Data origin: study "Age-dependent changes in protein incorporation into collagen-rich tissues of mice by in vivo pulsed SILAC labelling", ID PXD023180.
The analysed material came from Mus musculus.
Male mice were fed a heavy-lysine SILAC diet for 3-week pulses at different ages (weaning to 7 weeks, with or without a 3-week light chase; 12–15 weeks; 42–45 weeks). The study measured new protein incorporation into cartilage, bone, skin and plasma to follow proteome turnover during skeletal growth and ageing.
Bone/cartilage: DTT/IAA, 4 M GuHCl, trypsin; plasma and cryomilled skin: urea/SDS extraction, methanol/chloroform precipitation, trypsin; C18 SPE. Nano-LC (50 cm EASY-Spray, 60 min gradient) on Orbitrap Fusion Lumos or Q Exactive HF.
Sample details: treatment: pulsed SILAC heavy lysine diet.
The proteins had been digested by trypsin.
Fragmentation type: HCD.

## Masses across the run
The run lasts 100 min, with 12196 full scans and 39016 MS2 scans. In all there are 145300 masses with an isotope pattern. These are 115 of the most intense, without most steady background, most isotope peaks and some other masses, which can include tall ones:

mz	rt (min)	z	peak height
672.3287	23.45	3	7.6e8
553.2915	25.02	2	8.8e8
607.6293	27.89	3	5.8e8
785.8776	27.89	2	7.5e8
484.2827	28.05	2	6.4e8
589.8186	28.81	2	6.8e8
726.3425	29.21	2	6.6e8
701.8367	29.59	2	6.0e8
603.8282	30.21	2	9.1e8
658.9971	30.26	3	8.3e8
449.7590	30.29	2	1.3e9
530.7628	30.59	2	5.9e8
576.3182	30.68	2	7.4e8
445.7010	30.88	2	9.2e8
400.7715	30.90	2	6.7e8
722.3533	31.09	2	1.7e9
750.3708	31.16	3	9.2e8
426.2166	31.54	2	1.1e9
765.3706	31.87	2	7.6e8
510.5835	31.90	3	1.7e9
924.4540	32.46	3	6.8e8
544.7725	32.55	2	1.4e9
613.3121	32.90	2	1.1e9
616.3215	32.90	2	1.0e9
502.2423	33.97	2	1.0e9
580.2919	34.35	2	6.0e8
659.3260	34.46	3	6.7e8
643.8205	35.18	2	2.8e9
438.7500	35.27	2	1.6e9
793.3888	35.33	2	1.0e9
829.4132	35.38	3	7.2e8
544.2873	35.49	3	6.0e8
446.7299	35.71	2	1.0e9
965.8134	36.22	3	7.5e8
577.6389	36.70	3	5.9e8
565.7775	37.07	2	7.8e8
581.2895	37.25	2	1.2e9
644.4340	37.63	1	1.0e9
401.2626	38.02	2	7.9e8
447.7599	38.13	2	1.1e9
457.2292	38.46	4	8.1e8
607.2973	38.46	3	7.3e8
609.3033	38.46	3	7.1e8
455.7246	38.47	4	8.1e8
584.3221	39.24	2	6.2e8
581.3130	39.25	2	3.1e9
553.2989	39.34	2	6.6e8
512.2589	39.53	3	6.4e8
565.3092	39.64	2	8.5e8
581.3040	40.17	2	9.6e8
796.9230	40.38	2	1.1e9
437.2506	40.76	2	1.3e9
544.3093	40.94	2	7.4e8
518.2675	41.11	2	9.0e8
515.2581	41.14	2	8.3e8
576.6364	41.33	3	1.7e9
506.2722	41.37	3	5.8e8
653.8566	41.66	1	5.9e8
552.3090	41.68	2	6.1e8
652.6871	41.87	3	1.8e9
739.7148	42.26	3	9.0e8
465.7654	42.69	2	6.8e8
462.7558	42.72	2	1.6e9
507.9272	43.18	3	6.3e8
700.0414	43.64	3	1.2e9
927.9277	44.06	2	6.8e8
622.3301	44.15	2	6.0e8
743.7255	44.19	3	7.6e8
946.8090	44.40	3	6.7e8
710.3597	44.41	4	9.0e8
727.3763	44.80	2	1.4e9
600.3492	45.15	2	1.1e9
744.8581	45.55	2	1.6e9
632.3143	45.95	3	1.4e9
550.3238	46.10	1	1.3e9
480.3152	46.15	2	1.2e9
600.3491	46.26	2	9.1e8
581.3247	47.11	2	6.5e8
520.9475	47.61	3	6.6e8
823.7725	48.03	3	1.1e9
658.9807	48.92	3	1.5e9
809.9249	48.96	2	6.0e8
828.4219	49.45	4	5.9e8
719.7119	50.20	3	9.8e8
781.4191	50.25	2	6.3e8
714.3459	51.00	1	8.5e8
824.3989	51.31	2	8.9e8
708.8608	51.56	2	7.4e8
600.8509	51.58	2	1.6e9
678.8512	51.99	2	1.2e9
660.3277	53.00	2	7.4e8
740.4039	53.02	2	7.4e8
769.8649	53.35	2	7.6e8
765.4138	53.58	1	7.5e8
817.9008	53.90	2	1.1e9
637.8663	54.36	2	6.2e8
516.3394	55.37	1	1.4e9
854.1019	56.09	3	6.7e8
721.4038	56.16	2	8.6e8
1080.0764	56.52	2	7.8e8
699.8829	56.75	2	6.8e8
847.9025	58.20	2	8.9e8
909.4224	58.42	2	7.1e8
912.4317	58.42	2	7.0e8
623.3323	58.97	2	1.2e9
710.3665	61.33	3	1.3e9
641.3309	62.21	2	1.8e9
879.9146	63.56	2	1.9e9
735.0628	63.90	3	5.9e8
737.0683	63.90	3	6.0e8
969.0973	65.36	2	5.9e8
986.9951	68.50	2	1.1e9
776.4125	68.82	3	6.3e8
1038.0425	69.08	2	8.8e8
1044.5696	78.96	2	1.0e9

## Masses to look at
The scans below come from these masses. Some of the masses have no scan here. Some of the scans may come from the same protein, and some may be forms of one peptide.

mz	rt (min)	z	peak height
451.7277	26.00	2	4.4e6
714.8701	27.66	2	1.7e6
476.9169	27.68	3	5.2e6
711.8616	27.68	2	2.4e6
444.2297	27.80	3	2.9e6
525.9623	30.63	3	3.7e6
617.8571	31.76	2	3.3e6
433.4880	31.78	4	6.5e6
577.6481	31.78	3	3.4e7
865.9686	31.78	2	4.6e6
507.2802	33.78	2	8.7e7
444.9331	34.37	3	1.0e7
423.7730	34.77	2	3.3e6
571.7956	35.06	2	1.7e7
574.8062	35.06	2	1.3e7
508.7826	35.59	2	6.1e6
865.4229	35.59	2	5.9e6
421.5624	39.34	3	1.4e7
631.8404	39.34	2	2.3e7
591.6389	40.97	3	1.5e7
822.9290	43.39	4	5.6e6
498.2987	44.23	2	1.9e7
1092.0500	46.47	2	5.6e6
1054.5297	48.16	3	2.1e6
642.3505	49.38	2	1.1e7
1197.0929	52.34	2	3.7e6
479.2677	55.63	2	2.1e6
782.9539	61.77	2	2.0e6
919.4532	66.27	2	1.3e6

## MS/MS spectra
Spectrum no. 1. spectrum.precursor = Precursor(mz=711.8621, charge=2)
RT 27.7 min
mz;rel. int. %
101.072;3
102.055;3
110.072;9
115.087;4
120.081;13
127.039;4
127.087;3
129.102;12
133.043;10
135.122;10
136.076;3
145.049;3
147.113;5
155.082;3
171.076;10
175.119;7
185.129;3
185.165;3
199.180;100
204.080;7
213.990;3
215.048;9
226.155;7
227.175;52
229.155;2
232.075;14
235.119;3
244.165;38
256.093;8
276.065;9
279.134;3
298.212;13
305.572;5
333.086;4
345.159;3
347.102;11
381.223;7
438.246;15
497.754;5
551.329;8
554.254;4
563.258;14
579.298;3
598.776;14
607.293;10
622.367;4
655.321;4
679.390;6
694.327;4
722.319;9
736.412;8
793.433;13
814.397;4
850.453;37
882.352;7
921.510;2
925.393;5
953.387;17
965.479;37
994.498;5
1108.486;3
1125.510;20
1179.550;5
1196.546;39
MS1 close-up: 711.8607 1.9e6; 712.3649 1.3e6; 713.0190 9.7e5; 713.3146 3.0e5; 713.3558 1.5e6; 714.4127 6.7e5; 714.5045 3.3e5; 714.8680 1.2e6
Candidates:
1. IIAC(cam)DGGGGALGHPK | 99%
Peak labels: y(1) at 147.113; y(2) at 244.165; y(3) at 381.223; y(4) at 438.246; y(5) at 551.329; y(6) at 622.367; y(7) at 679.390; y(8) at 736.412; y(9) at 793.433; y(10) at 850.453; y(11) at 965.479; y(12) at 1125.510; y(12)++ at 563.258; y(13) at 1196.546; y(13)++ at 598.776; y(14)++ at 655.321; b(2) at 227.175; b(3) at 298.212; b(13) at 1179.550; y(1)-H2O at 129.102; y(2)-H2O at 226.155; y(12)-NH3 at 1108.486; y(12)-H2O++ at 554.254; a(2) at 199.180; internal-IA at 185.129; internal-AC(cam)-CO at 204.080; internal-AC(cam) at 232.075; internal-HP at 235.119; internal-C(cam)D at 276.065; internal-C(cam)DG at 333.086; internal-IAC(cam) at 345.159; internal-AC(cam)D at 347.102; immonium H at 110.072; immonium C(cam) at 133.043

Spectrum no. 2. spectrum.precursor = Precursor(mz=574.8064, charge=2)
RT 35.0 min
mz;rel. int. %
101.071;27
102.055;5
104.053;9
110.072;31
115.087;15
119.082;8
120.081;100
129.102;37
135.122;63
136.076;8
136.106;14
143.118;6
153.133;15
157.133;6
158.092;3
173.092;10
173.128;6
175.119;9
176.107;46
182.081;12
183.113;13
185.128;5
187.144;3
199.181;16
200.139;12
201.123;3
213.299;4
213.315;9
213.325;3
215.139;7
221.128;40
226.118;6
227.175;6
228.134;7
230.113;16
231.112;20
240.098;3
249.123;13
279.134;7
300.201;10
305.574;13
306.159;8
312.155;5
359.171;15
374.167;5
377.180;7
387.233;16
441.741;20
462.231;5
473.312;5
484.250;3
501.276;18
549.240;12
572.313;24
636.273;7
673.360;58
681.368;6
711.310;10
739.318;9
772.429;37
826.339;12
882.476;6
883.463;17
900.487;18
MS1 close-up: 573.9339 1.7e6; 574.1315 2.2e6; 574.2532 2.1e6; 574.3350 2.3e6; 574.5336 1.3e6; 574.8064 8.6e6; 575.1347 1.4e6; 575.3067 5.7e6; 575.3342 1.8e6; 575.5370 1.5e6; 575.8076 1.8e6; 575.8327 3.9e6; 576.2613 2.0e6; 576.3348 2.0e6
Candidates:
1. FTQVTANSFK(+6) | 99%
Peak labels: y(1) at 153.133; y(2) at 300.201; y(3) at 387.233; y(4) at 501.276; y(5) at 572.313; y(6) at 673.360; y(7) at 772.429; y(8) at 900.487; b(2) at 249.123; b(3) at 377.180; y(1)-H2O at 135.122; y(1)-NH3 at 136.106; y(4)-NH3 at 484.250; y(8)-H2O at 882.476; y(8)-NH3 at 883.463; y(8)-H2O++ at 441.741; b(2)-H2O at 231.112; b(3)-H2O at 359.171; a(2) at 221.128; internal-TA at 173.092; internal-VT-CO at 173.128; internal-VT-H2O at 183.113; internal-QV-CO at 200.139; internal-VT at 201.123; internal-QV at 228.134; internal-TQ at 230.113; internal-TANS at 374.167; immonium Q at 101.071; immonium F at 120.081

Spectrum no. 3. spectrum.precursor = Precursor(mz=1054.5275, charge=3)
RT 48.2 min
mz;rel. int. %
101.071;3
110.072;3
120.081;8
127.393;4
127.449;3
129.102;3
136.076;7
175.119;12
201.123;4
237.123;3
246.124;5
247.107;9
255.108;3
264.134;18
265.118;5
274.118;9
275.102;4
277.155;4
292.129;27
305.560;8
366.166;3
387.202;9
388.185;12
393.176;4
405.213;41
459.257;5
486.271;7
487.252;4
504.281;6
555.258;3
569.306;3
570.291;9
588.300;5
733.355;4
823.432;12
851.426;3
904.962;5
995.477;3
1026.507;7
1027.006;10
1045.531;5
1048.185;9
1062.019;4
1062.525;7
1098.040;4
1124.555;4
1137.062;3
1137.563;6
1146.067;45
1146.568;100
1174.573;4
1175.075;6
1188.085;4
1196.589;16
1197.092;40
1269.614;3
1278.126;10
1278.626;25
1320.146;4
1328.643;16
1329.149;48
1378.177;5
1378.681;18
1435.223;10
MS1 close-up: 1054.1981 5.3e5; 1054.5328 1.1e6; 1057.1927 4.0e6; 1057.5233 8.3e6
Candidates:
1. QYLVTYTPAAGGETQEVTVRGDTTTTMLR as its M+2 isotope | 90%
Peak labels: y(1) at 175.119; y(7) at 823.432; y(9) at 995.477; y(16)++ at 904.962; y(19)++ at 1026.507; y(20)++ at 1062.019; y(22)++ at 1146.067; y(23)++ at 1196.589; y(24)++ at 1278.126; y(25)++ at 1328.643; y(26)++ at 1378.177; b(2) at 292.129; b(3) at 405.213; b(4) at 504.281; y(22)-H2O++ at 1137.062; y(22)-NH3++ at 1137.563; y(23)-NH3++ at 1188.085; y(24)-NH3++ at 1269.614; y(25)-NH3++ at 1320.146; b(2)-H2O at 274.118; b(2)-NH3 at 275.102; b(3)-H2O at 387.202; b(3)-NH3 at 388.185; b(4)-H2O at 486.271; b(4)-NH3 at 487.252; b(5)-NH3 at 588.300; b(7)-H2O at 851.426; a(1) at 101.071; a(2) at 264.134; prec-NH3+++ at 1048.185; internal-VT at 201.123; internal-TY-CO at 237.123; internal-TY-H2O at 247.107; internal-TY at 265.118; internal-YL at 277.155; internal-TYT at 366.166; immonium Y at 136.076; y(19)++ iso1 at 1027.006; y(20)++ iso1 at 1062.525; y(22)++ iso1 at 1146.568; y(23)++ iso1 at 1197.092; y(24)++ iso1 at 1278.626; y(25)++ iso1 at 1329.149; y(26)++ iso1 at 1378.681

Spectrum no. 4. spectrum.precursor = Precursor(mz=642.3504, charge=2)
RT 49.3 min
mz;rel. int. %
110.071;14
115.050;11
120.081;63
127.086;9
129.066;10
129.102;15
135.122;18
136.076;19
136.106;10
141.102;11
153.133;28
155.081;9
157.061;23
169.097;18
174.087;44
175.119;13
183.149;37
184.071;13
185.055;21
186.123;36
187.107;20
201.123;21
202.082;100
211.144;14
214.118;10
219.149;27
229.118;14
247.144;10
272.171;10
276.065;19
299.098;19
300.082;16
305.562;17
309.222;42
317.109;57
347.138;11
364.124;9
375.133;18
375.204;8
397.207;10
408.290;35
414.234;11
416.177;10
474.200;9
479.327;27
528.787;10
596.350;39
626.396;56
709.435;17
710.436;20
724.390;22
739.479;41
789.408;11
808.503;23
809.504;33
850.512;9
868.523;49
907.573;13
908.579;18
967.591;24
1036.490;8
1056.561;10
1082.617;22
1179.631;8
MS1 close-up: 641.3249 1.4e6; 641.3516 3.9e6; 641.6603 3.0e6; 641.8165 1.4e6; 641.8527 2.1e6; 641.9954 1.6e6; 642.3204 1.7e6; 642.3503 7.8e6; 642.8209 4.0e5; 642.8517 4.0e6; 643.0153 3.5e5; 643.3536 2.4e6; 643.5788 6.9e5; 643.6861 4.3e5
Candidates:
1. NSDVEIFAVGVK(+6) | 99%
Peak labels: y(1) at 153.133; y(3) at 309.222; y(4) at 408.290; y(5) at 479.327; y(6) at 626.396; y(7) at 739.479; y(8) at 868.523; y(9) at 967.591; y(10) at 1082.617; b(2) at 202.082; b(3) at 317.109; b(4) at 416.177; y(1)-H2O at 135.122; y(1)-NH3 at 136.106; y(8)-H2O at 850.512; b(2)-H2O at 184.071; b(2)-NH3 at 185.055; b(3)-H2O at 299.098; b(3)-NH3 at 300.082; a(2) at 174.087; internal-VE-CO at 201.123; internal-VE at 229.118; internal-FAVG at 375.204; immonium F at 120.081

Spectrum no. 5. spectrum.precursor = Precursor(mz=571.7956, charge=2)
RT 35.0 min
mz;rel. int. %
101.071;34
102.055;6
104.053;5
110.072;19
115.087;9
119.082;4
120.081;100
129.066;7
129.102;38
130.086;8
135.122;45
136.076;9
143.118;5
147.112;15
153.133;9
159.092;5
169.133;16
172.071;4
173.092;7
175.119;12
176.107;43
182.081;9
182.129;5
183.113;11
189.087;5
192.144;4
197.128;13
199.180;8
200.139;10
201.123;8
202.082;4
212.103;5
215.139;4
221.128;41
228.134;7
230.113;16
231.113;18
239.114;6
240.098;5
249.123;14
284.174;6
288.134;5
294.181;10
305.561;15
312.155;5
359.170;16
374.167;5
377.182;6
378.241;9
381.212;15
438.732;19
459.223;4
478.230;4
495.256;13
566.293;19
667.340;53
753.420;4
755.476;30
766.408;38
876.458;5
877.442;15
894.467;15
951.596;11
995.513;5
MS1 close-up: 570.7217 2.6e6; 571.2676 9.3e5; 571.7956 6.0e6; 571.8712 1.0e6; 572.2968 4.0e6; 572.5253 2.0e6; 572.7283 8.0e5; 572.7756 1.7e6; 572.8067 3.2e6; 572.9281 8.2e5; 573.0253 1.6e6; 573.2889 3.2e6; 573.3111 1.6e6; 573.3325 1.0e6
Compared with scan 2, this peptide measures about 6.02 Da lighter. Shared peaks include that scan's b(2) and b(3). Moved by the same mass: that scan's y(1) to 147.112, y(2) to 294.181, y(3) to 381.212, y(4) to 495.256, y(5) to 566.293.
Candidates:
1. FTQVTANSFK | 99%
Peak labels: y(1) at 147.112; y(2) at 294.181; y(3) at 381.212; y(4) at 495.256; y(5) at 566.293; y(6) at 667.340; y(7) at 766.408; y(8) at 894.467; y(9) at 995.513; b(2) at 249.123; b(3) at 377.182; y(1)-H2O at 129.102; y(1)-NH3 at 130.086; y(4)-NH3 at 478.230; y(8)-H2O at 876.458; y(8)-NH3 at 877.442; y(8)-H2O++ at 438.732; b(2)-H2O at 231.113; b(3)-H2O at 359.170; b(4)-NH3 at 459.223; a(2) at 221.128; internal-TA at 173.092; internal-VT-H2O at 183.113; internal-QV-CO at 200.139; internal-VT at 201.123; internal-NS at 202.082; internal-TQ-H2O at 212.103; internal-QV at 228.134; internal-TQ at 230.113; internal-TANS at 374.167; immonium Q at 101.071; immonium F at 120.081

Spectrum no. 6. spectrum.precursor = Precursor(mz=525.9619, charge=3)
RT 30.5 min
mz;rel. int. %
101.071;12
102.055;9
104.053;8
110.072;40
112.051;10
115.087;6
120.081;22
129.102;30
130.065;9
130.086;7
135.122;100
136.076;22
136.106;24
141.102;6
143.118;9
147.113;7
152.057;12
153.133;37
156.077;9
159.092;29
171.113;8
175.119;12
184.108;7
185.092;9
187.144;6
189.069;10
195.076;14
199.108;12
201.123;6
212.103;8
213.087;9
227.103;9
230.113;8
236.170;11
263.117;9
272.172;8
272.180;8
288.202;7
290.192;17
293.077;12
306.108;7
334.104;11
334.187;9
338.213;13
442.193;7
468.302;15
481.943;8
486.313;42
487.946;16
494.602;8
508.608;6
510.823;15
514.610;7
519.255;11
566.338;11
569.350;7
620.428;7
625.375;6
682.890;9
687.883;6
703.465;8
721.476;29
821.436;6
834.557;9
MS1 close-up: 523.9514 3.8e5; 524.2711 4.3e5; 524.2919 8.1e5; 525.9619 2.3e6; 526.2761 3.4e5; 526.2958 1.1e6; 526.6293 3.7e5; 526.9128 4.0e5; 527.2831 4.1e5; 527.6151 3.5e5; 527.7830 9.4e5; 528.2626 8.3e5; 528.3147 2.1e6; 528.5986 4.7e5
Candidates:
1. NPDTQWITK(+6)PVHK(+6) | 99%
Peak labels: y(1) at 153.133; y(2) at 290.192; y(4) at 486.313; y(5) at 620.428; y(6) at 721.476; y(7) at 834.557; y(8)++ at 510.823; y(10)++ at 625.375; y(11)++ at 682.890; y(12)+++ at 487.946; b(2) at 212.103; y(1)-H2O at 135.122; y(1)-NH3 at 136.106; y(2)-H2O at 272.180; y(4)-H2O at 468.302; y(6)-H2O at 703.465; y(9)-NH3++ at 566.338; b(2)-NH3 at 195.076; a(2) at 184.108; internal-PVH at 334.187; internal-PDTQ at 442.193; immonium Q at 101.071; immonium H at 110.072; immonium W at 159.092

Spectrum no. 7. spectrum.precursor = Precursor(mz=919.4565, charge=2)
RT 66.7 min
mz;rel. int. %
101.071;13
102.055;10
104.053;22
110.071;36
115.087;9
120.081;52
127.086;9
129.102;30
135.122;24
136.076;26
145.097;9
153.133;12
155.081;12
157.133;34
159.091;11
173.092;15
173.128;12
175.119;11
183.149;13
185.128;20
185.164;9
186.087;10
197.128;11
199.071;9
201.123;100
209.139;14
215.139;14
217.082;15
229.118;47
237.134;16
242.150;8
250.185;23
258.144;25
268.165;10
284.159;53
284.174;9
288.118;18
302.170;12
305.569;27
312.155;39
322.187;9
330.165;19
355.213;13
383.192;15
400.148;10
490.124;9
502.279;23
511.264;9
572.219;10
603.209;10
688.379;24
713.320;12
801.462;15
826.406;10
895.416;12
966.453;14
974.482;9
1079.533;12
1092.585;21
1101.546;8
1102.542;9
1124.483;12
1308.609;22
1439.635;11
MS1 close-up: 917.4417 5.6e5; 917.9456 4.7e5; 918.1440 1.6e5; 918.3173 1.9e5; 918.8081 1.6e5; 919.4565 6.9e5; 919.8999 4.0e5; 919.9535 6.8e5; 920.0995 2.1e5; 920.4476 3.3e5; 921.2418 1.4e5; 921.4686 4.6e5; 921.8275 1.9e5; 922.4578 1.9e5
Candidates:
1. DLTADTEYQISVFAMK(+6) | 99%
Peak labels: y(1) at 153.133; y(2) at 284.174; y(3) at 355.213; y(4) at 502.279; y(6) at 688.379; y(7) at 801.462; y(9) at 1092.585; b(2) at 229.118; b(3) at 330.165; y(1)-H2O at 135.122; b(3)-H2O at 312.155; b(4)-H2O at 383.192; a(2) at 201.123; a(3) at 302.170; internal-TAD at 288.118; immonium Q at 101.071; immonium E at 102.055; immonium M at 104.053; immonium F at 120.081; immonium Y at 136.076

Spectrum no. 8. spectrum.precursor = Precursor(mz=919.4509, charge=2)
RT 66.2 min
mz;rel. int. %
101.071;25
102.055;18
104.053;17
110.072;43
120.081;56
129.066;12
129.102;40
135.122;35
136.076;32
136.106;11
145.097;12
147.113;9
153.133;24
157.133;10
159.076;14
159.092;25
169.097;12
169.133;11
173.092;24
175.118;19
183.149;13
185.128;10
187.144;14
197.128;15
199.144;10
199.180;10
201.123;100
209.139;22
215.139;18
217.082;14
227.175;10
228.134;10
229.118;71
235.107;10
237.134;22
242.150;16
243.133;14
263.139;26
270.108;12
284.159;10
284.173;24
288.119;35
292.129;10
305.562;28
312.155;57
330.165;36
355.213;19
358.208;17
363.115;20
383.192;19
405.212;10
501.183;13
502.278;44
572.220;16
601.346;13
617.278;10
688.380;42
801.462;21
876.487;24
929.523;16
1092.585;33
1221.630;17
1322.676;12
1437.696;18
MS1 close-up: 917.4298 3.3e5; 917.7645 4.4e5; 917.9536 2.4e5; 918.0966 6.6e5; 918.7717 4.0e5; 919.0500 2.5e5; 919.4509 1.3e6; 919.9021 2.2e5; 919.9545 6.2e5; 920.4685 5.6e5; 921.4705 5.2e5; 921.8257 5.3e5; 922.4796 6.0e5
Same precursor as scan 7. The peaks in common include scan 7's b(3), y(1), y(2), y(3), y(4), y(6), y(7) and y(9).
Candidates:
1. DLTADTEYQISVFAMK(+6) | 99%
Peak labels: y(1) at 153.133; y(2) at 284.173; y(3) at 355.213; y(4) at 502.278; y(5) at 601.346; y(6) at 688.380; y(7) at 801.462; y(8) at 929.523; y(9) at 1092.585; y(10) at 1221.630; y(11) at 1322.676; y(12) at 1437.696; b(2) at 229.118; b(3) at 330.165; b(6) at 617.278; y(1)-H2O at 135.122; y(1)-NH3 at 136.106; b(3)-H2O at 312.155; b(4)-H2O at 383.192; a(2) at 201.123; internal-TA-CO at 145.097; internal-TA at 173.092; internal-LT-CO at 187.144; internal-LT-H2O at 197.128; internal-LT at 215.139; internal-DT at 217.082; internal-QI at 242.150; internal-TAD-H2O at 270.108; internal-TAD at 288.119; internal-YQ at 292.129; internal-YQI at 405.212; immonium Q at 101.071; immonium E at 102.055; immonium M at 104.053; immonium F at 120.081; immonium Y at 136.076

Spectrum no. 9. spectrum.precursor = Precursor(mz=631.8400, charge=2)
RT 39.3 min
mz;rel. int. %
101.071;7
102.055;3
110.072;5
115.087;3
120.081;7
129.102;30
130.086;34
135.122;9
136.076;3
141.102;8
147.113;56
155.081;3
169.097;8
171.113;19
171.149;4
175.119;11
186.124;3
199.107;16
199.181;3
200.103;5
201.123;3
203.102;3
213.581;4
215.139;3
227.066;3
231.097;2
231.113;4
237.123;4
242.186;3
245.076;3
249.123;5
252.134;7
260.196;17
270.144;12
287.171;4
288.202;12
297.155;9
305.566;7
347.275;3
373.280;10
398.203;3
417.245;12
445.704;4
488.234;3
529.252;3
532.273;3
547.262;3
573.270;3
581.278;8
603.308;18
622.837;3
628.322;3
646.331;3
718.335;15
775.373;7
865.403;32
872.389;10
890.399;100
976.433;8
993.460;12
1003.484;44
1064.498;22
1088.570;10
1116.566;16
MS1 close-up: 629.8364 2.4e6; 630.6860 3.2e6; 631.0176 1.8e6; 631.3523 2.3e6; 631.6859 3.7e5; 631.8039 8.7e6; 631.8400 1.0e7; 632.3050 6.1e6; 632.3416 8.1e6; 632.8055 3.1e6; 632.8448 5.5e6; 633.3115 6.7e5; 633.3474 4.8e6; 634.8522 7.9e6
Candidates:
1. EFNRVEDIIK | 99%
Peak labels: y(1) at 147.113; y(2) at 260.196; y(3) at 373.280; b(4) at 547.262; b(5) at 646.331; b(6) at 775.373; b(7) at 890.399; b(7)++ at 445.704; b(8) at 1003.484; b(9) at 1116.566; y(1)-H2O at 129.102; y(1)-NH3 at 130.086; y(2)-H2O at 242.186; b(4)-H2O at 529.252; b(5)-H2O at 628.322; b(7)-H2O at 872.389; a(1) at 102.055; a(2) at 249.123; a(9) at 1088.570; prec-H2O++ at 622.837; internal-ED-H2O at 227.066; internal-ED at 245.076; immonium F at 120.081

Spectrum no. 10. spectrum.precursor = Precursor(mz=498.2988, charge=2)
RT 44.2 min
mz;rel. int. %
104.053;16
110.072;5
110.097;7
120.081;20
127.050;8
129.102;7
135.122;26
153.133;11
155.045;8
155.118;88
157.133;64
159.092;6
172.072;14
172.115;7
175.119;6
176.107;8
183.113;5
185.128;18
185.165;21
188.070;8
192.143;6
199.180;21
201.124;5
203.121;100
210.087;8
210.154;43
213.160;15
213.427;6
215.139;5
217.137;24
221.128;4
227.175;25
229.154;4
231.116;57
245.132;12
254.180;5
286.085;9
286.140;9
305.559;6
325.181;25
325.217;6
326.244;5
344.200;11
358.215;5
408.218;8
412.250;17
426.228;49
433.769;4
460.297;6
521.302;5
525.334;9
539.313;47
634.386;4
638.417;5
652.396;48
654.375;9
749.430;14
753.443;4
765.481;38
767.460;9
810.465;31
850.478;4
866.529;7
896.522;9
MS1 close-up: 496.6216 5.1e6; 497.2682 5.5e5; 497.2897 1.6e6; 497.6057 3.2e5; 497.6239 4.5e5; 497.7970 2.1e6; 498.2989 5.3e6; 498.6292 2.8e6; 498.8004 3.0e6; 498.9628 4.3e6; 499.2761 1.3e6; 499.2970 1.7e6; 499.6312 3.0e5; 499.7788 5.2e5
Candidates:
1. VMILITDGK(+6) | 99%
Peak labels: y(1) at 153.133; y(2) at 210.154; y(3) at 325.181; y(4) at 426.228; y(5) at 539.313; y(6) at 652.396; y(7) at 765.481; y(8) at 896.522; b(2) at 231.116; b(3) at 344.200; y(1)-H2O at 135.122; y(2)-H2O at 192.143; y(4)-H2O at 408.218; y(5)-H2O at 521.302; y(6)-H2O at 634.386; a(2) at 203.121; internal-IL-CO at 199.180; internal-IT at 215.139; internal-MI-CO at 217.137; internal-IL at 227.175; internal-MI at 245.132; internal-MIL at 358.215; immonium M at 104.053

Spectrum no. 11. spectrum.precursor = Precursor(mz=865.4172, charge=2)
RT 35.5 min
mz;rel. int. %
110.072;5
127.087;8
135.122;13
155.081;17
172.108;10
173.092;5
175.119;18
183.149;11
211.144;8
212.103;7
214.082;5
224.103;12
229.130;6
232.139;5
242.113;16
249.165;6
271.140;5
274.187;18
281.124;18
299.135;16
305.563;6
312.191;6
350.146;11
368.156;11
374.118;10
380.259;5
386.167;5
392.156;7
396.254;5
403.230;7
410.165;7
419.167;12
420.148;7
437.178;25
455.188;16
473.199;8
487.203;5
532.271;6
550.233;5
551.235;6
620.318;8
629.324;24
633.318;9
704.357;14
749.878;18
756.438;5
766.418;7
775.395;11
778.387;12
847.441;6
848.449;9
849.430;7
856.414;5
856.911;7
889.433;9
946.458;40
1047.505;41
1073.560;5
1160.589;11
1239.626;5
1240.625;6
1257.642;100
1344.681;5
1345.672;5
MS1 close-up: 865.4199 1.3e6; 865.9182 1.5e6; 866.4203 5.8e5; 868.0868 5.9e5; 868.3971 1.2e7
Candidates:
1. SSGPGSPLTGNAATEEVR | 99%
Peak labels: y(1) at 175.119; y(2) at 274.187; y(3) at 403.230; y(4) at 532.271; y(5) at 633.318; y(6) at 704.357; y(7) at 775.395; y(8) at 889.433; y(9) at 946.458; y(10) at 1047.505; y(11) at 1160.589; y(12) at 1257.642; y(12)++ at 629.324; y(13) at 1344.681; y(15)++ at 749.878; y(16)++ at 778.387; b(5) at 386.167; b(6) at 473.199; y(12)-H2O at 1239.626; y(12)-NH3 at 1240.625; y(12)-H2O++ at 620.318; b(3)-H2O at 214.082; b(5)-H2O at 368.156; b(6)-H2O at 455.188; prec-H2O++ at 856.414; prec-NH3++ at 856.911; internal-GP-CO at 127.087; internal-GP at 155.081; internal-AT at 173.092; internal-PL-CO at 183.149; internal-PL at 211.144; internal-GPG at 212.103; internal-SGP-H2O at 224.103; internal-SGP at 242.113; internal-SGPG at 299.135; internal-PLT at 312.191; y(13) iso1 at 1345.672

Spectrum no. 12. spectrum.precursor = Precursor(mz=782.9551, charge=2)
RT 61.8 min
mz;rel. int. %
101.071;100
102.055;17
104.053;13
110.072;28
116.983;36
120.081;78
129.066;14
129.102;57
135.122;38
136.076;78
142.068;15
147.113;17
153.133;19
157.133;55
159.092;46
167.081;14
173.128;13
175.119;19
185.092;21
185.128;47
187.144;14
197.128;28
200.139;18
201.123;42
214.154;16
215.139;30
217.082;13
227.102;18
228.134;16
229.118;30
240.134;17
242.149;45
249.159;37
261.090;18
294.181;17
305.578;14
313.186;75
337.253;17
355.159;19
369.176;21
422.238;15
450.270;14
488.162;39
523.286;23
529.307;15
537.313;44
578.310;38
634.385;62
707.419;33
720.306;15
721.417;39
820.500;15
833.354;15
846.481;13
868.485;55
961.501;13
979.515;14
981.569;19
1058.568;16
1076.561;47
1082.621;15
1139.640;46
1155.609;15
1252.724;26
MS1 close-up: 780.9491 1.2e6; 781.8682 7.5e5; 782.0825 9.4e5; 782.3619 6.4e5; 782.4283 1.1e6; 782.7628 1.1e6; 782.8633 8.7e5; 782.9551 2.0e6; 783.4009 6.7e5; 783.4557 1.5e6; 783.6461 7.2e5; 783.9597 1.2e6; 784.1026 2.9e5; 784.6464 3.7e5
Candidates:
1. ALQLGTLFSPAEALK(+6) | 99%
Peak labels: y(1) at 153.133; y(3) at 337.253; y(6) at 634.385; y(7) at 721.417; y(8) at 868.485; y(9) at 981.569; y(10) at 1082.621; y(11) at 1139.640; y(12) at 1252.724; b(2) at 185.128; b(3) at 313.186; y(1)-H2O at 135.122; a(2) at 157.133; internal-PAEA at 369.176; immonium Q at 101.071; immonium E at 102.055; immonium F at 120.081

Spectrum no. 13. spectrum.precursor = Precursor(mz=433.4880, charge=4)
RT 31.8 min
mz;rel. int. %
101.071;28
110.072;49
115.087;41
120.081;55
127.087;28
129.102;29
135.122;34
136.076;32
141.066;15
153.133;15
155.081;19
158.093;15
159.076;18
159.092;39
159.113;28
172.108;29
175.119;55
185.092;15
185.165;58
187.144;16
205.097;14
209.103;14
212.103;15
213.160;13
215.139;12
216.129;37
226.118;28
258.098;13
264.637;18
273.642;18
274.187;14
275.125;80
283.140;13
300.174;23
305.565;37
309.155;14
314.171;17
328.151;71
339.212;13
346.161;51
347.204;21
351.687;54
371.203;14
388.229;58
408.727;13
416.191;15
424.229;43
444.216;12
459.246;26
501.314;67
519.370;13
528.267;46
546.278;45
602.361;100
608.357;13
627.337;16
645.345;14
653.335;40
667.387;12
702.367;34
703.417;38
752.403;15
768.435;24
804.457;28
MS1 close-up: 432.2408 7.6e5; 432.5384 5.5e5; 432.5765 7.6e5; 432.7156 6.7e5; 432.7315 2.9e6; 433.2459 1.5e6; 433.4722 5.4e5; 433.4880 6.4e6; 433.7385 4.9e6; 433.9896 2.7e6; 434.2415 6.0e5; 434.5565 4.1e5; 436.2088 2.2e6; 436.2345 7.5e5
Candidates:
1. HHALSVGPQTTTLNVR | 99%
Peak labels: y(1) at 175.119; y(2) at 274.187; y(3) at 388.229; y(4) at 501.314; y(5) at 602.361; y(7) at 804.457; b(2) at 275.125; b(3) at 346.161; b(4) at 459.246; b(5) at 546.278; b(5)++ at 273.642; b(6) at 645.345; b(7) at 702.367; b(7)++ at 351.687; y(1)-NH3 at 158.093; y(3)-NH3 at 371.203; b(3)-H2O at 328.151; b(5)-H2O at 528.267; b(5)-H2O++ at 264.637; b(6)-H2O at 627.337; b(6)-H2O++ at 314.171; internal-GP-CO at 127.087; internal-GP at 155.081; internal-TL-CO at 187.144; internal-HA at 209.103; internal-TL at 215.139; internal-PQ at 226.118; internal-GPQ at 283.140; immonium Q at 101.071; immonium H at 110.072

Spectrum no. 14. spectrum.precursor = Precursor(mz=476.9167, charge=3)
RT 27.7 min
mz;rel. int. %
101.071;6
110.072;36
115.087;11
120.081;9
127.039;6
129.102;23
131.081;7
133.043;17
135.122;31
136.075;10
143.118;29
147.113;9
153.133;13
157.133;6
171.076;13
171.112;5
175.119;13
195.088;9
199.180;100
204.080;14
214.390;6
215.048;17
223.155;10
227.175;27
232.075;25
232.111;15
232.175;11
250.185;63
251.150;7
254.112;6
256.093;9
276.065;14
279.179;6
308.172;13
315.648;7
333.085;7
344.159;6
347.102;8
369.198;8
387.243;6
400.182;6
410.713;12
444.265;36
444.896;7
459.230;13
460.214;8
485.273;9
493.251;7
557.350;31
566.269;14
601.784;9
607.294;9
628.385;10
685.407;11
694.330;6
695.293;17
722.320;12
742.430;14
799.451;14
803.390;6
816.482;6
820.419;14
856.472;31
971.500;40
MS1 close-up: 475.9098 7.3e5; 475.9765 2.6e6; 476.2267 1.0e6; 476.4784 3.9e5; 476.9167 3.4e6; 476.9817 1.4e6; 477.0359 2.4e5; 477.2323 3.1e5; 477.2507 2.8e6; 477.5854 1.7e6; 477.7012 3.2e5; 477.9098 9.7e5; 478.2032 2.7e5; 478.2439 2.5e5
Compared with scan 1, this peptide measures about 6.02 Da heavier. Recurring here: that scan's b(2). Moved by the same mass: that scan's y(1) to 153.133, y(2) to 250.185, y(3) to 387.243, y(4) to 444.265, y(5) to 557.350.
Candidates:
1. IIAC(cam)DGGGGALGHPK(+6) | 99%
Peak labels: y(1) at 153.133; y(2) at 250.185; y(3) at 387.243; y(4) at 444.265; y(5) at 557.350; y(5)++ at 279.179; y(6) at 628.385; y(7) at 685.407; y(8) at 742.430; y(9) at 799.451; y(10) at 856.472; y(11) at 971.500; y(12)++ at 566.269; y(13)++ at 601.784; b(2) at 227.175; y(1)-H2O at 135.122; y(2)-H2O at 232.175; a(2) at 199.180; internal-LG-CO at 143.118; internal-LG at 171.112; internal-GH at 195.088; internal-AC(cam)-CO at 204.080; internal-AC(cam) at 232.075; internal-C(cam)D at 276.065; internal-LGH at 308.172; internal-C(cam)DG at 333.085; internal-AC(cam)D at 347.102; immonium H at 110.072; immonium C(cam) at 133.043

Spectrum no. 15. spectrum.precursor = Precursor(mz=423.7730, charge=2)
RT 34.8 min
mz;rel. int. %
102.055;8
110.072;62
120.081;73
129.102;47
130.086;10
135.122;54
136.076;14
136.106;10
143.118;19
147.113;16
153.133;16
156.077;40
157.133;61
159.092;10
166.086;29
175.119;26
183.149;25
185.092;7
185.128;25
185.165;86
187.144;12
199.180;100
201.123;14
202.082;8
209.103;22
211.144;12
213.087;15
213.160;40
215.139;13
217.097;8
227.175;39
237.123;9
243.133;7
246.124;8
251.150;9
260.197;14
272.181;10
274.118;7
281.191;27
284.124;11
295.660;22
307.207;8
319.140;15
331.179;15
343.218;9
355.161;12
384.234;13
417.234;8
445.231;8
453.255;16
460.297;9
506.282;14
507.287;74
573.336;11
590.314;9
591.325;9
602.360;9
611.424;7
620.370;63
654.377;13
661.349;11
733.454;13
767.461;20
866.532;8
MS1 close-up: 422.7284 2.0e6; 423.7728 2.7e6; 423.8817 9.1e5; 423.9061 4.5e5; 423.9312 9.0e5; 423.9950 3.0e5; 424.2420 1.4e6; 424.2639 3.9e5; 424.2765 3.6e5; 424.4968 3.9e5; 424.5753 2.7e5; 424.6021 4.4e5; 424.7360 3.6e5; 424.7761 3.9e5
Candidates:
1. IILPEGAK(+6) | 99%
Peak labels: y(1) at 153.133; y(3) at 281.191; y(5) at 507.287; y(6) at 620.370; y(7) at 733.454; b(2) at 227.175; y(1)-H2O at 135.122; y(1)-NH3 at 136.106; y(6)-H2O at 602.360; a(2) at 199.180; internal-PEG at 284.124; internal-PEGA at 355.161; immonium E at 102.055

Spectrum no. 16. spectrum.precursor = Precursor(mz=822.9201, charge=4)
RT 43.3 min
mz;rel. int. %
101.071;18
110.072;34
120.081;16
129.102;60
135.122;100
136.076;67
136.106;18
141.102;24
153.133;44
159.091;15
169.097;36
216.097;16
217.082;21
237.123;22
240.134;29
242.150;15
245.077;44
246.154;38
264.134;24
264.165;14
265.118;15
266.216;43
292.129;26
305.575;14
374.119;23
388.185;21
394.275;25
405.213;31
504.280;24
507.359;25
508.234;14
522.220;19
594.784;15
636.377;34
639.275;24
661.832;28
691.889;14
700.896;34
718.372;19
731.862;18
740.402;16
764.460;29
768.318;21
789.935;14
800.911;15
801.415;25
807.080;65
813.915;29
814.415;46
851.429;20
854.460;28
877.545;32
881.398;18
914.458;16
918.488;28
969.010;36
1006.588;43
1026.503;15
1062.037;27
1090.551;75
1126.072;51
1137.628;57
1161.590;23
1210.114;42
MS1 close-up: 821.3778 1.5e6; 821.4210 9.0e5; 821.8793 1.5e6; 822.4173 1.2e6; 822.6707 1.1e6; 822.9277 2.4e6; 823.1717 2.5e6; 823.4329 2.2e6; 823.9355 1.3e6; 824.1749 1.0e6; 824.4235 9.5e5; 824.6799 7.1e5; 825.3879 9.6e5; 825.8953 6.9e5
Candidates:
1. QYLVTYTPAAGGETQEVTVRGDTTTTMLRK as its M+1 isotope | 90%
Peak labels: y(13)++ at 740.402; y(14)++ at 789.935; y(15)++ at 854.460; y(16)++ at 918.488; y(17)++ at 969.010; y(19)++ at 1062.037; y(20)++ at 1090.551; y(21)++ at 1126.072; y(22)++ at 1161.590; y(23)++ at 1210.114; y(23)+++ at 807.080; b(2) at 292.129; b(3) at 405.213; b(4) at 504.280; y(1)-H2O at 129.102; b(3)-NH3 at 388.185; b(7)-H2O at 851.429; a(1) at 101.071; a(2) at 264.134; internal-PAA at 240.134; immonium Y at 136.076

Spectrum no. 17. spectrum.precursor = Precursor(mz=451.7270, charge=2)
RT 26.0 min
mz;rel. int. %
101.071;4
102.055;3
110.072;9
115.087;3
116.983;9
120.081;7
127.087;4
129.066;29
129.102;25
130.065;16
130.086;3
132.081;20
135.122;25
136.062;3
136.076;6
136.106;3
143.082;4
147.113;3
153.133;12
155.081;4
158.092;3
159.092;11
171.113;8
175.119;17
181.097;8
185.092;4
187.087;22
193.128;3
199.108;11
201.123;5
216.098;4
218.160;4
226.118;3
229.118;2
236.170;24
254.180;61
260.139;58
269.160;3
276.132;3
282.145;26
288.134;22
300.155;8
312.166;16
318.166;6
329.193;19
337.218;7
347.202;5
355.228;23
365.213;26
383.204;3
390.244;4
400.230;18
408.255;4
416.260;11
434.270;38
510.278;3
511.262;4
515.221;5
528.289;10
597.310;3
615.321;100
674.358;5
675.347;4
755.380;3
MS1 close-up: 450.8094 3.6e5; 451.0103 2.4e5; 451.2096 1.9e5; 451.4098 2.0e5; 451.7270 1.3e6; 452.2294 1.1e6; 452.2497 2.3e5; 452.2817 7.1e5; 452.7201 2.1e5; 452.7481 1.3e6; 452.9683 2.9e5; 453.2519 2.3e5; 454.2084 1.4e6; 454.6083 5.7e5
Candidates:
1. TWSQAPGR | 99%
Peak labels: y(1) at 175.119; y(3) at 329.193; y(4) at 400.230; y(5) at 528.289; y(6) at 615.321; b(2) at 288.134; y(1)-NH3 at 158.092; y(3)-NH3 at 312.166; y(4)-NH3 at 383.204; y(5)-NH3 at 511.262; y(6)-H2O at 597.310; a(2) at 260.139; internal-APG at 226.118; immonium Q at 101.071; immonium W at 159.092

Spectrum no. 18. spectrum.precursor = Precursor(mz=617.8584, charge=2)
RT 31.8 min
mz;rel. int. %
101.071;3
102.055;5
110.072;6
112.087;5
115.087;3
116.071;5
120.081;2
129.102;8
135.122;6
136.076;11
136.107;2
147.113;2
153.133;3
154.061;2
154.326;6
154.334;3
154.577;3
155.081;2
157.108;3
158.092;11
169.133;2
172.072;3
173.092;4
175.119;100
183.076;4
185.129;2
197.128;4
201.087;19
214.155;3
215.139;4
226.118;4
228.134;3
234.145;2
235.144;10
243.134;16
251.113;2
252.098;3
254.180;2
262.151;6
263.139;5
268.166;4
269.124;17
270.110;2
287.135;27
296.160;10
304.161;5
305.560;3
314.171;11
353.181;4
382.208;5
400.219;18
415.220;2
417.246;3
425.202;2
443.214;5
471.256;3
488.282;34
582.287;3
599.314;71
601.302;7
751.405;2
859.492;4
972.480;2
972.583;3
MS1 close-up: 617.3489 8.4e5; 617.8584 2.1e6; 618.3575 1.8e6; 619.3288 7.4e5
Candidates:
1. VYINLDK(+6)ETK(+6) | 35%
Peak labels: y(1) at 153.133; y(2) at 254.180; y(7) at 859.492; y(8) at 972.583; b(2) at 263.139; y(1)-H2O at 135.122; y(1)-NH3 at 136.107; a(2) at 235.144; immonium E at 102.055; immonium Y at 136.076

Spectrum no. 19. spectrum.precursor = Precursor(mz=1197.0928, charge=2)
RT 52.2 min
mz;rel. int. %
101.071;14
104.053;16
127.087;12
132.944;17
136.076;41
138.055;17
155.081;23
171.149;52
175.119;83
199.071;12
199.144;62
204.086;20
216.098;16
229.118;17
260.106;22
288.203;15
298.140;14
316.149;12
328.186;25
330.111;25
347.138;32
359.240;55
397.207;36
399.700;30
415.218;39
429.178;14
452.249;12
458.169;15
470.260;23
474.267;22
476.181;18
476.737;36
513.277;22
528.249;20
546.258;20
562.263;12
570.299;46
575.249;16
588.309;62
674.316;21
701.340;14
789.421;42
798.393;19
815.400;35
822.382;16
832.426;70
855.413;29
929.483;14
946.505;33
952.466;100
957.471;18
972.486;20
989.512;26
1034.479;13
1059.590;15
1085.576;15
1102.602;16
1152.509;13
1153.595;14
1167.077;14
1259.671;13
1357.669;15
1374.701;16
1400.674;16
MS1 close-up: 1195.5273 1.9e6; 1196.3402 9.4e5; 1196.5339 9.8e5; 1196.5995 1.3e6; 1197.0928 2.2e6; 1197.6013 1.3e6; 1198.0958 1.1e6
Candidates:
1. MVDSLQTSLDAETRSRNEALR as its M+1 isotope | 85%
Peak labels: y(1) at 175.119; y(2) at 288.203; y(3) at 359.240; y(9) at 1102.602; b(5) at 546.258; b(6) at 674.316; y(9)-NH3 at 1085.576; y(12)-NH3 at 1400.674; b(5)-H2O at 528.249; b(9)-H2O at 957.471; immonium Q at 101.071; immonium M at 104.053

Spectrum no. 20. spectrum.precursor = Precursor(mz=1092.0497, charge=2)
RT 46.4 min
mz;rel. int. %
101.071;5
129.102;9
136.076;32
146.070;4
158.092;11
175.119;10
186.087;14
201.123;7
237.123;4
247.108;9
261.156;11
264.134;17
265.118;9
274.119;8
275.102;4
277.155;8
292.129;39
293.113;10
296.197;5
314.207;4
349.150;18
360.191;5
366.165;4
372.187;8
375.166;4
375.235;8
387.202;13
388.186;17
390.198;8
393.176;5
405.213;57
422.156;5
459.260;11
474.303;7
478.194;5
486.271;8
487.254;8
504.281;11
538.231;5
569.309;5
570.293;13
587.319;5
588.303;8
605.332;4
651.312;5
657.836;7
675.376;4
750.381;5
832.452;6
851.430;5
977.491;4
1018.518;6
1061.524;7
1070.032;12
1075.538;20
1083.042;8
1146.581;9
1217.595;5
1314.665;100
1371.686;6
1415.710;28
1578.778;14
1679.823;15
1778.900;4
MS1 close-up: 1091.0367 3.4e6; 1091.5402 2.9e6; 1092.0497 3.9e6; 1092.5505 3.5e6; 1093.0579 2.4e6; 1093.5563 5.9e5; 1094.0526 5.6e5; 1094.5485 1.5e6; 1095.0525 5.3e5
Candidates:
1. QYLVTYTPAAGGETQEVTVR | 99%
Peak labels: y(1) at 175.119; y(3) at 375.235; y(4) at 474.303; y(7) at 832.452; y(9) at 1018.518; y(10) at 1075.538; y(11) at 1146.581; y(13) at 1314.665; y(13)++ at 657.836; y(14) at 1415.710; y(15) at 1578.778; y(16) at 1679.823; y(17) at 1778.900; b(2) at 292.129; b(3) at 405.213; b(4) at 504.281; b(5) at 605.332; y(1)-NH3 at 158.092; b(2)-H2O at 274.119; b(2)-NH3 at 275.102; b(3)-H2O at 387.202; b(3)-NH3 at 388.186; b(4)-H2O at 486.271; b(4)-NH3 at 487.254; b(5)-H2O at 587.319; b(5)-NH3 at 588.303; b(6)-H2O at 750.381; b(7)-H2O at 851.430; a(1) at 101.071; a(2) at 264.134; prec-H2O++ at 1083.042; internal-AGG at 186.087; internal-VT at 201.123; internal-TY-CO at 237.123; internal-TY-H2O at 247.108; internal-TY at 265.118; internal-YL at 277.155; internal-LVT-H2O at 296.197; internal-LVT at 314.207; internal-TYT at 366.165; immonium Y at 136.076

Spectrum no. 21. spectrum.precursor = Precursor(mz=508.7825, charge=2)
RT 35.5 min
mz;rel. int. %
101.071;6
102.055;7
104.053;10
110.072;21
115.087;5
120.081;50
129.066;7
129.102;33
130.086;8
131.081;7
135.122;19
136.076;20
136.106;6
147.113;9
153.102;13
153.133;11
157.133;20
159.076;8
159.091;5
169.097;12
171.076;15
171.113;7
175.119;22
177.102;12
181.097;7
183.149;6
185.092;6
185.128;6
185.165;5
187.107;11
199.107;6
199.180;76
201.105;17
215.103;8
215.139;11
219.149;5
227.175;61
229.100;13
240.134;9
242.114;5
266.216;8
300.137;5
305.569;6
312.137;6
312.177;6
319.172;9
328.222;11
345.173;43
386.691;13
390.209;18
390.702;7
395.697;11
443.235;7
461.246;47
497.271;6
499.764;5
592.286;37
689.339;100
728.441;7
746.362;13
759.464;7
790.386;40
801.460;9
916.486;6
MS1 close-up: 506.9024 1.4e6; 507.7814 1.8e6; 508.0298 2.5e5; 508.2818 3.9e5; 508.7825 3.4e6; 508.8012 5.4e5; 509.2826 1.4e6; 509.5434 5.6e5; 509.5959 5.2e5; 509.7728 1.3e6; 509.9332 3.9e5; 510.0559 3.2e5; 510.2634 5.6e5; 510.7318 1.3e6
Candidates:
1. LLTPMAAGSR | 99%
Peak labels: y(1) at 175.119; y(3) at 319.172; y(4) at 390.209; y(5) at 461.246; y(6) at 592.286; y(7) at 689.339; y(7)++ at 345.173; y(8) at 790.386; y(8)++ at 395.697; b(2) at 227.175; b(3) at 328.222; y(5)-H2O at 443.235; y(8)-H2O++ at 386.691; a(2) at 199.180; internal-AG-CO at 101.071; internal-AG at 129.066; internal-TP-CO at 171.113; internal-TP-H2O at 181.097; internal-TP at 199.107; internal-PM-CO at 201.105; internal-LT at 215.139; internal-PM at 229.100; internal-PMA at 300.137; immonium M at 104.053

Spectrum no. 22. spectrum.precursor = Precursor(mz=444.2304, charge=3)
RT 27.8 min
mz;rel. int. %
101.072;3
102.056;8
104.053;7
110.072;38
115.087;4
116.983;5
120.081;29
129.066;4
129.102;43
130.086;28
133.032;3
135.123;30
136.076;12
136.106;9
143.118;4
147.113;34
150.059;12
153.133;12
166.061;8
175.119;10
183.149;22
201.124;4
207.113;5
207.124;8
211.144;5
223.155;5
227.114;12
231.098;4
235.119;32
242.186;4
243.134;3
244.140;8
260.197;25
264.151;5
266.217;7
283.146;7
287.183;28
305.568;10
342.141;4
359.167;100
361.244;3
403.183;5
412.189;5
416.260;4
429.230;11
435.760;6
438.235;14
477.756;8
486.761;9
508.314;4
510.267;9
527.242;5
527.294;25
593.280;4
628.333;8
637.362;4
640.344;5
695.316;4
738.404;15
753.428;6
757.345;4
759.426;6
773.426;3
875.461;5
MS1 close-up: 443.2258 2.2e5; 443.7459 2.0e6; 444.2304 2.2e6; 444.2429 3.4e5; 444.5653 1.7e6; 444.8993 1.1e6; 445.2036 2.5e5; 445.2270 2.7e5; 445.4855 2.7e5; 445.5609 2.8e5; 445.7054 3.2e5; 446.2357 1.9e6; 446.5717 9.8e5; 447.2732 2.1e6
Candidates:
1. SRDPHTEFTLK | 99%
Peak labels: y(1) at 147.113; y(2) at 260.197; y(3) at 361.244; y(4) at 508.314; y(5) at 637.362; y(6) at 738.404; y(7) at 875.461; y(7)++ at 438.235; y(8)++ at 486.761; b(2) at 244.140; b(3) at 359.167; b(5) at 593.280; b(7)++ at 412.189; y(1)-H2O at 129.102; y(1)-NH3 at 130.086; y(2)-H2O at 242.186; y(7)-H2O++ at 429.230; y(8)-H2O++ at 477.756; b(2)-NH3 at 227.114; b(3)-NH3 at 342.141; b(7)-H2O++ at 403.183; b(9)-H2O++ at 527.242; internal-PH-CO at 207.124; internal-TE at 231.098; internal-PH at 235.119; immonium E at 102.056; immonium H at 110.072; immonium F at 120.081

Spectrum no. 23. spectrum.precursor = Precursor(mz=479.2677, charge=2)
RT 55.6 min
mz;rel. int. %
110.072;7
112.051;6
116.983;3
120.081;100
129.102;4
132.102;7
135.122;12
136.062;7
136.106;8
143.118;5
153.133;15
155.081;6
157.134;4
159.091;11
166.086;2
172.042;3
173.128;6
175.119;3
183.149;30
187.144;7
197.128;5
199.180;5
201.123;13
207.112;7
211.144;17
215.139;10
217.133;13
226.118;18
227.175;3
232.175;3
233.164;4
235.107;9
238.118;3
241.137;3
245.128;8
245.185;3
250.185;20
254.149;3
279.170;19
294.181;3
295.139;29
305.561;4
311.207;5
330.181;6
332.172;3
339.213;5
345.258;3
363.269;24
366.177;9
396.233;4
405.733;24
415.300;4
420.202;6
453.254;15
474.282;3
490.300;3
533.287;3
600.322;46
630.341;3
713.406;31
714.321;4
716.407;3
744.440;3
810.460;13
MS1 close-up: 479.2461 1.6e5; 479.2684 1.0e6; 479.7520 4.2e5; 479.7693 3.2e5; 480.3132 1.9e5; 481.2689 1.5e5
Candidates:
1. FPLFGGWK(+6) | 99%
Peak labels: y(1) at 153.133; y(2) at 339.213; y(3) at 396.233; y(4) at 453.254; y(5) at 600.322; y(6) at 713.406; y(7) at 810.460; y(7)++ at 405.733; b(2) at 245.128; y(1)-H2O at 135.122; y(1)-NH3 at 136.106; a(2) at 217.133; internal-PL-CO at 183.149; internal-PL at 211.144; immonium F at 120.081; immonium W at 159.091

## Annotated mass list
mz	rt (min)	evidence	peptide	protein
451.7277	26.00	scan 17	TWSQAPGR	Col12a1
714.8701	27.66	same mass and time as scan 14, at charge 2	IIAC(cam)DGGGGALGHPK(+6)	Ndufs6
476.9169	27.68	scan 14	IIAC(cam)DGGGGALGHPK(+6)	Ndufs6
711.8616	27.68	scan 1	IIAC(cam)DGGGGALGHPK	Ndufs6
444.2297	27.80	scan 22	SRDPHTEFTLK	Col12a1
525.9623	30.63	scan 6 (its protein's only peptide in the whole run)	NPDTQWITK(+6)PVHK(+6)	Rpl15 (rests on one peptide)
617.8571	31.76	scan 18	VYINLDK(+6)ETK(+6) (only a guess)	Ndufs6, if the peptide is right
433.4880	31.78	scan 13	HHALSVGPQTTTLNVR	Col12a1
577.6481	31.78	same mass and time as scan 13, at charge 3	HHALSVGPQTTTLNVR	Col12a1
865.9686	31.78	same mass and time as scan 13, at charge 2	HHALSVGPQTTTLNVR	Col12a1
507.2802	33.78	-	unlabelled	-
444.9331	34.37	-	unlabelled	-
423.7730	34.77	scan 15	IILPEGAK(+6)	Rpn1
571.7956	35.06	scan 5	FTQVTANSFK	Col12a1
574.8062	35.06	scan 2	FTQVTANSFK(+6)	Col12a1
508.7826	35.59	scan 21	LLTPMAAGSR	Col12a1
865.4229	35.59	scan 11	SSGPGSPLTGNAATEEVR	Col12a1
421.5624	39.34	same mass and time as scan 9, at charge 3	EFNRVEDIIK	Col12a1
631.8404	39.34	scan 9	EFNRVEDIIK	Col12a1
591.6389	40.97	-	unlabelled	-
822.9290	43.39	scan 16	QYLVTYTPAAGGETQEVTVRGDTTTTMLRK as its M+1 isotope	Col12a1
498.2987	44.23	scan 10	VMILITDGK(+6)	Col12a1
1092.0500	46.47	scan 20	QYLVTYTPAAGGETQEVTVR	Col12a1
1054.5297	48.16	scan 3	QYLVTYTPAAGGETQEVTVRGDTTTTMLR as its M+2 isotope	Col12a1
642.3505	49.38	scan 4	NSDVEIFAVGVK(+6)	Col12a1
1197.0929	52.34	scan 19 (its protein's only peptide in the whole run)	MVDSLQTSLDAETRSRNEALR as its M+1 isotope	Myh7 (or a close relative) (rests on one peptide)
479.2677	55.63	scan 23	FPLFGGWK(+6)	Rpn1
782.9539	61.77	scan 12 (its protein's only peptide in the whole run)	ALQLGTLFSPAEALK(+6)	Eci1 (rests on one peptide)
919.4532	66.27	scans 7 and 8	DLTADTEYQISVFAMK(+6)	Col12a1

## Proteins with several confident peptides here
- Scans 2, 3, 4, 5, 7, 8, 9, 10, 11, 13, 16, 17, 20, 21 and 22: 13 peptides of Collagen alpha-1(XII) chain (Col12a1, Q60847). These scans cover residues 367-408, 485-505, 544-552, 566-577, 640-649, 742-749, 797-814 and 843-872 of its 3120 residues.
- Scans 15 and 23: 2 peptides of Dolichyl-diphosphooligosaccharide--protein glycosyltransferase subunit 1 (Rpn1, Q91YQ5). These scans cover residues 321-328 and 373-380 of its 608 residues.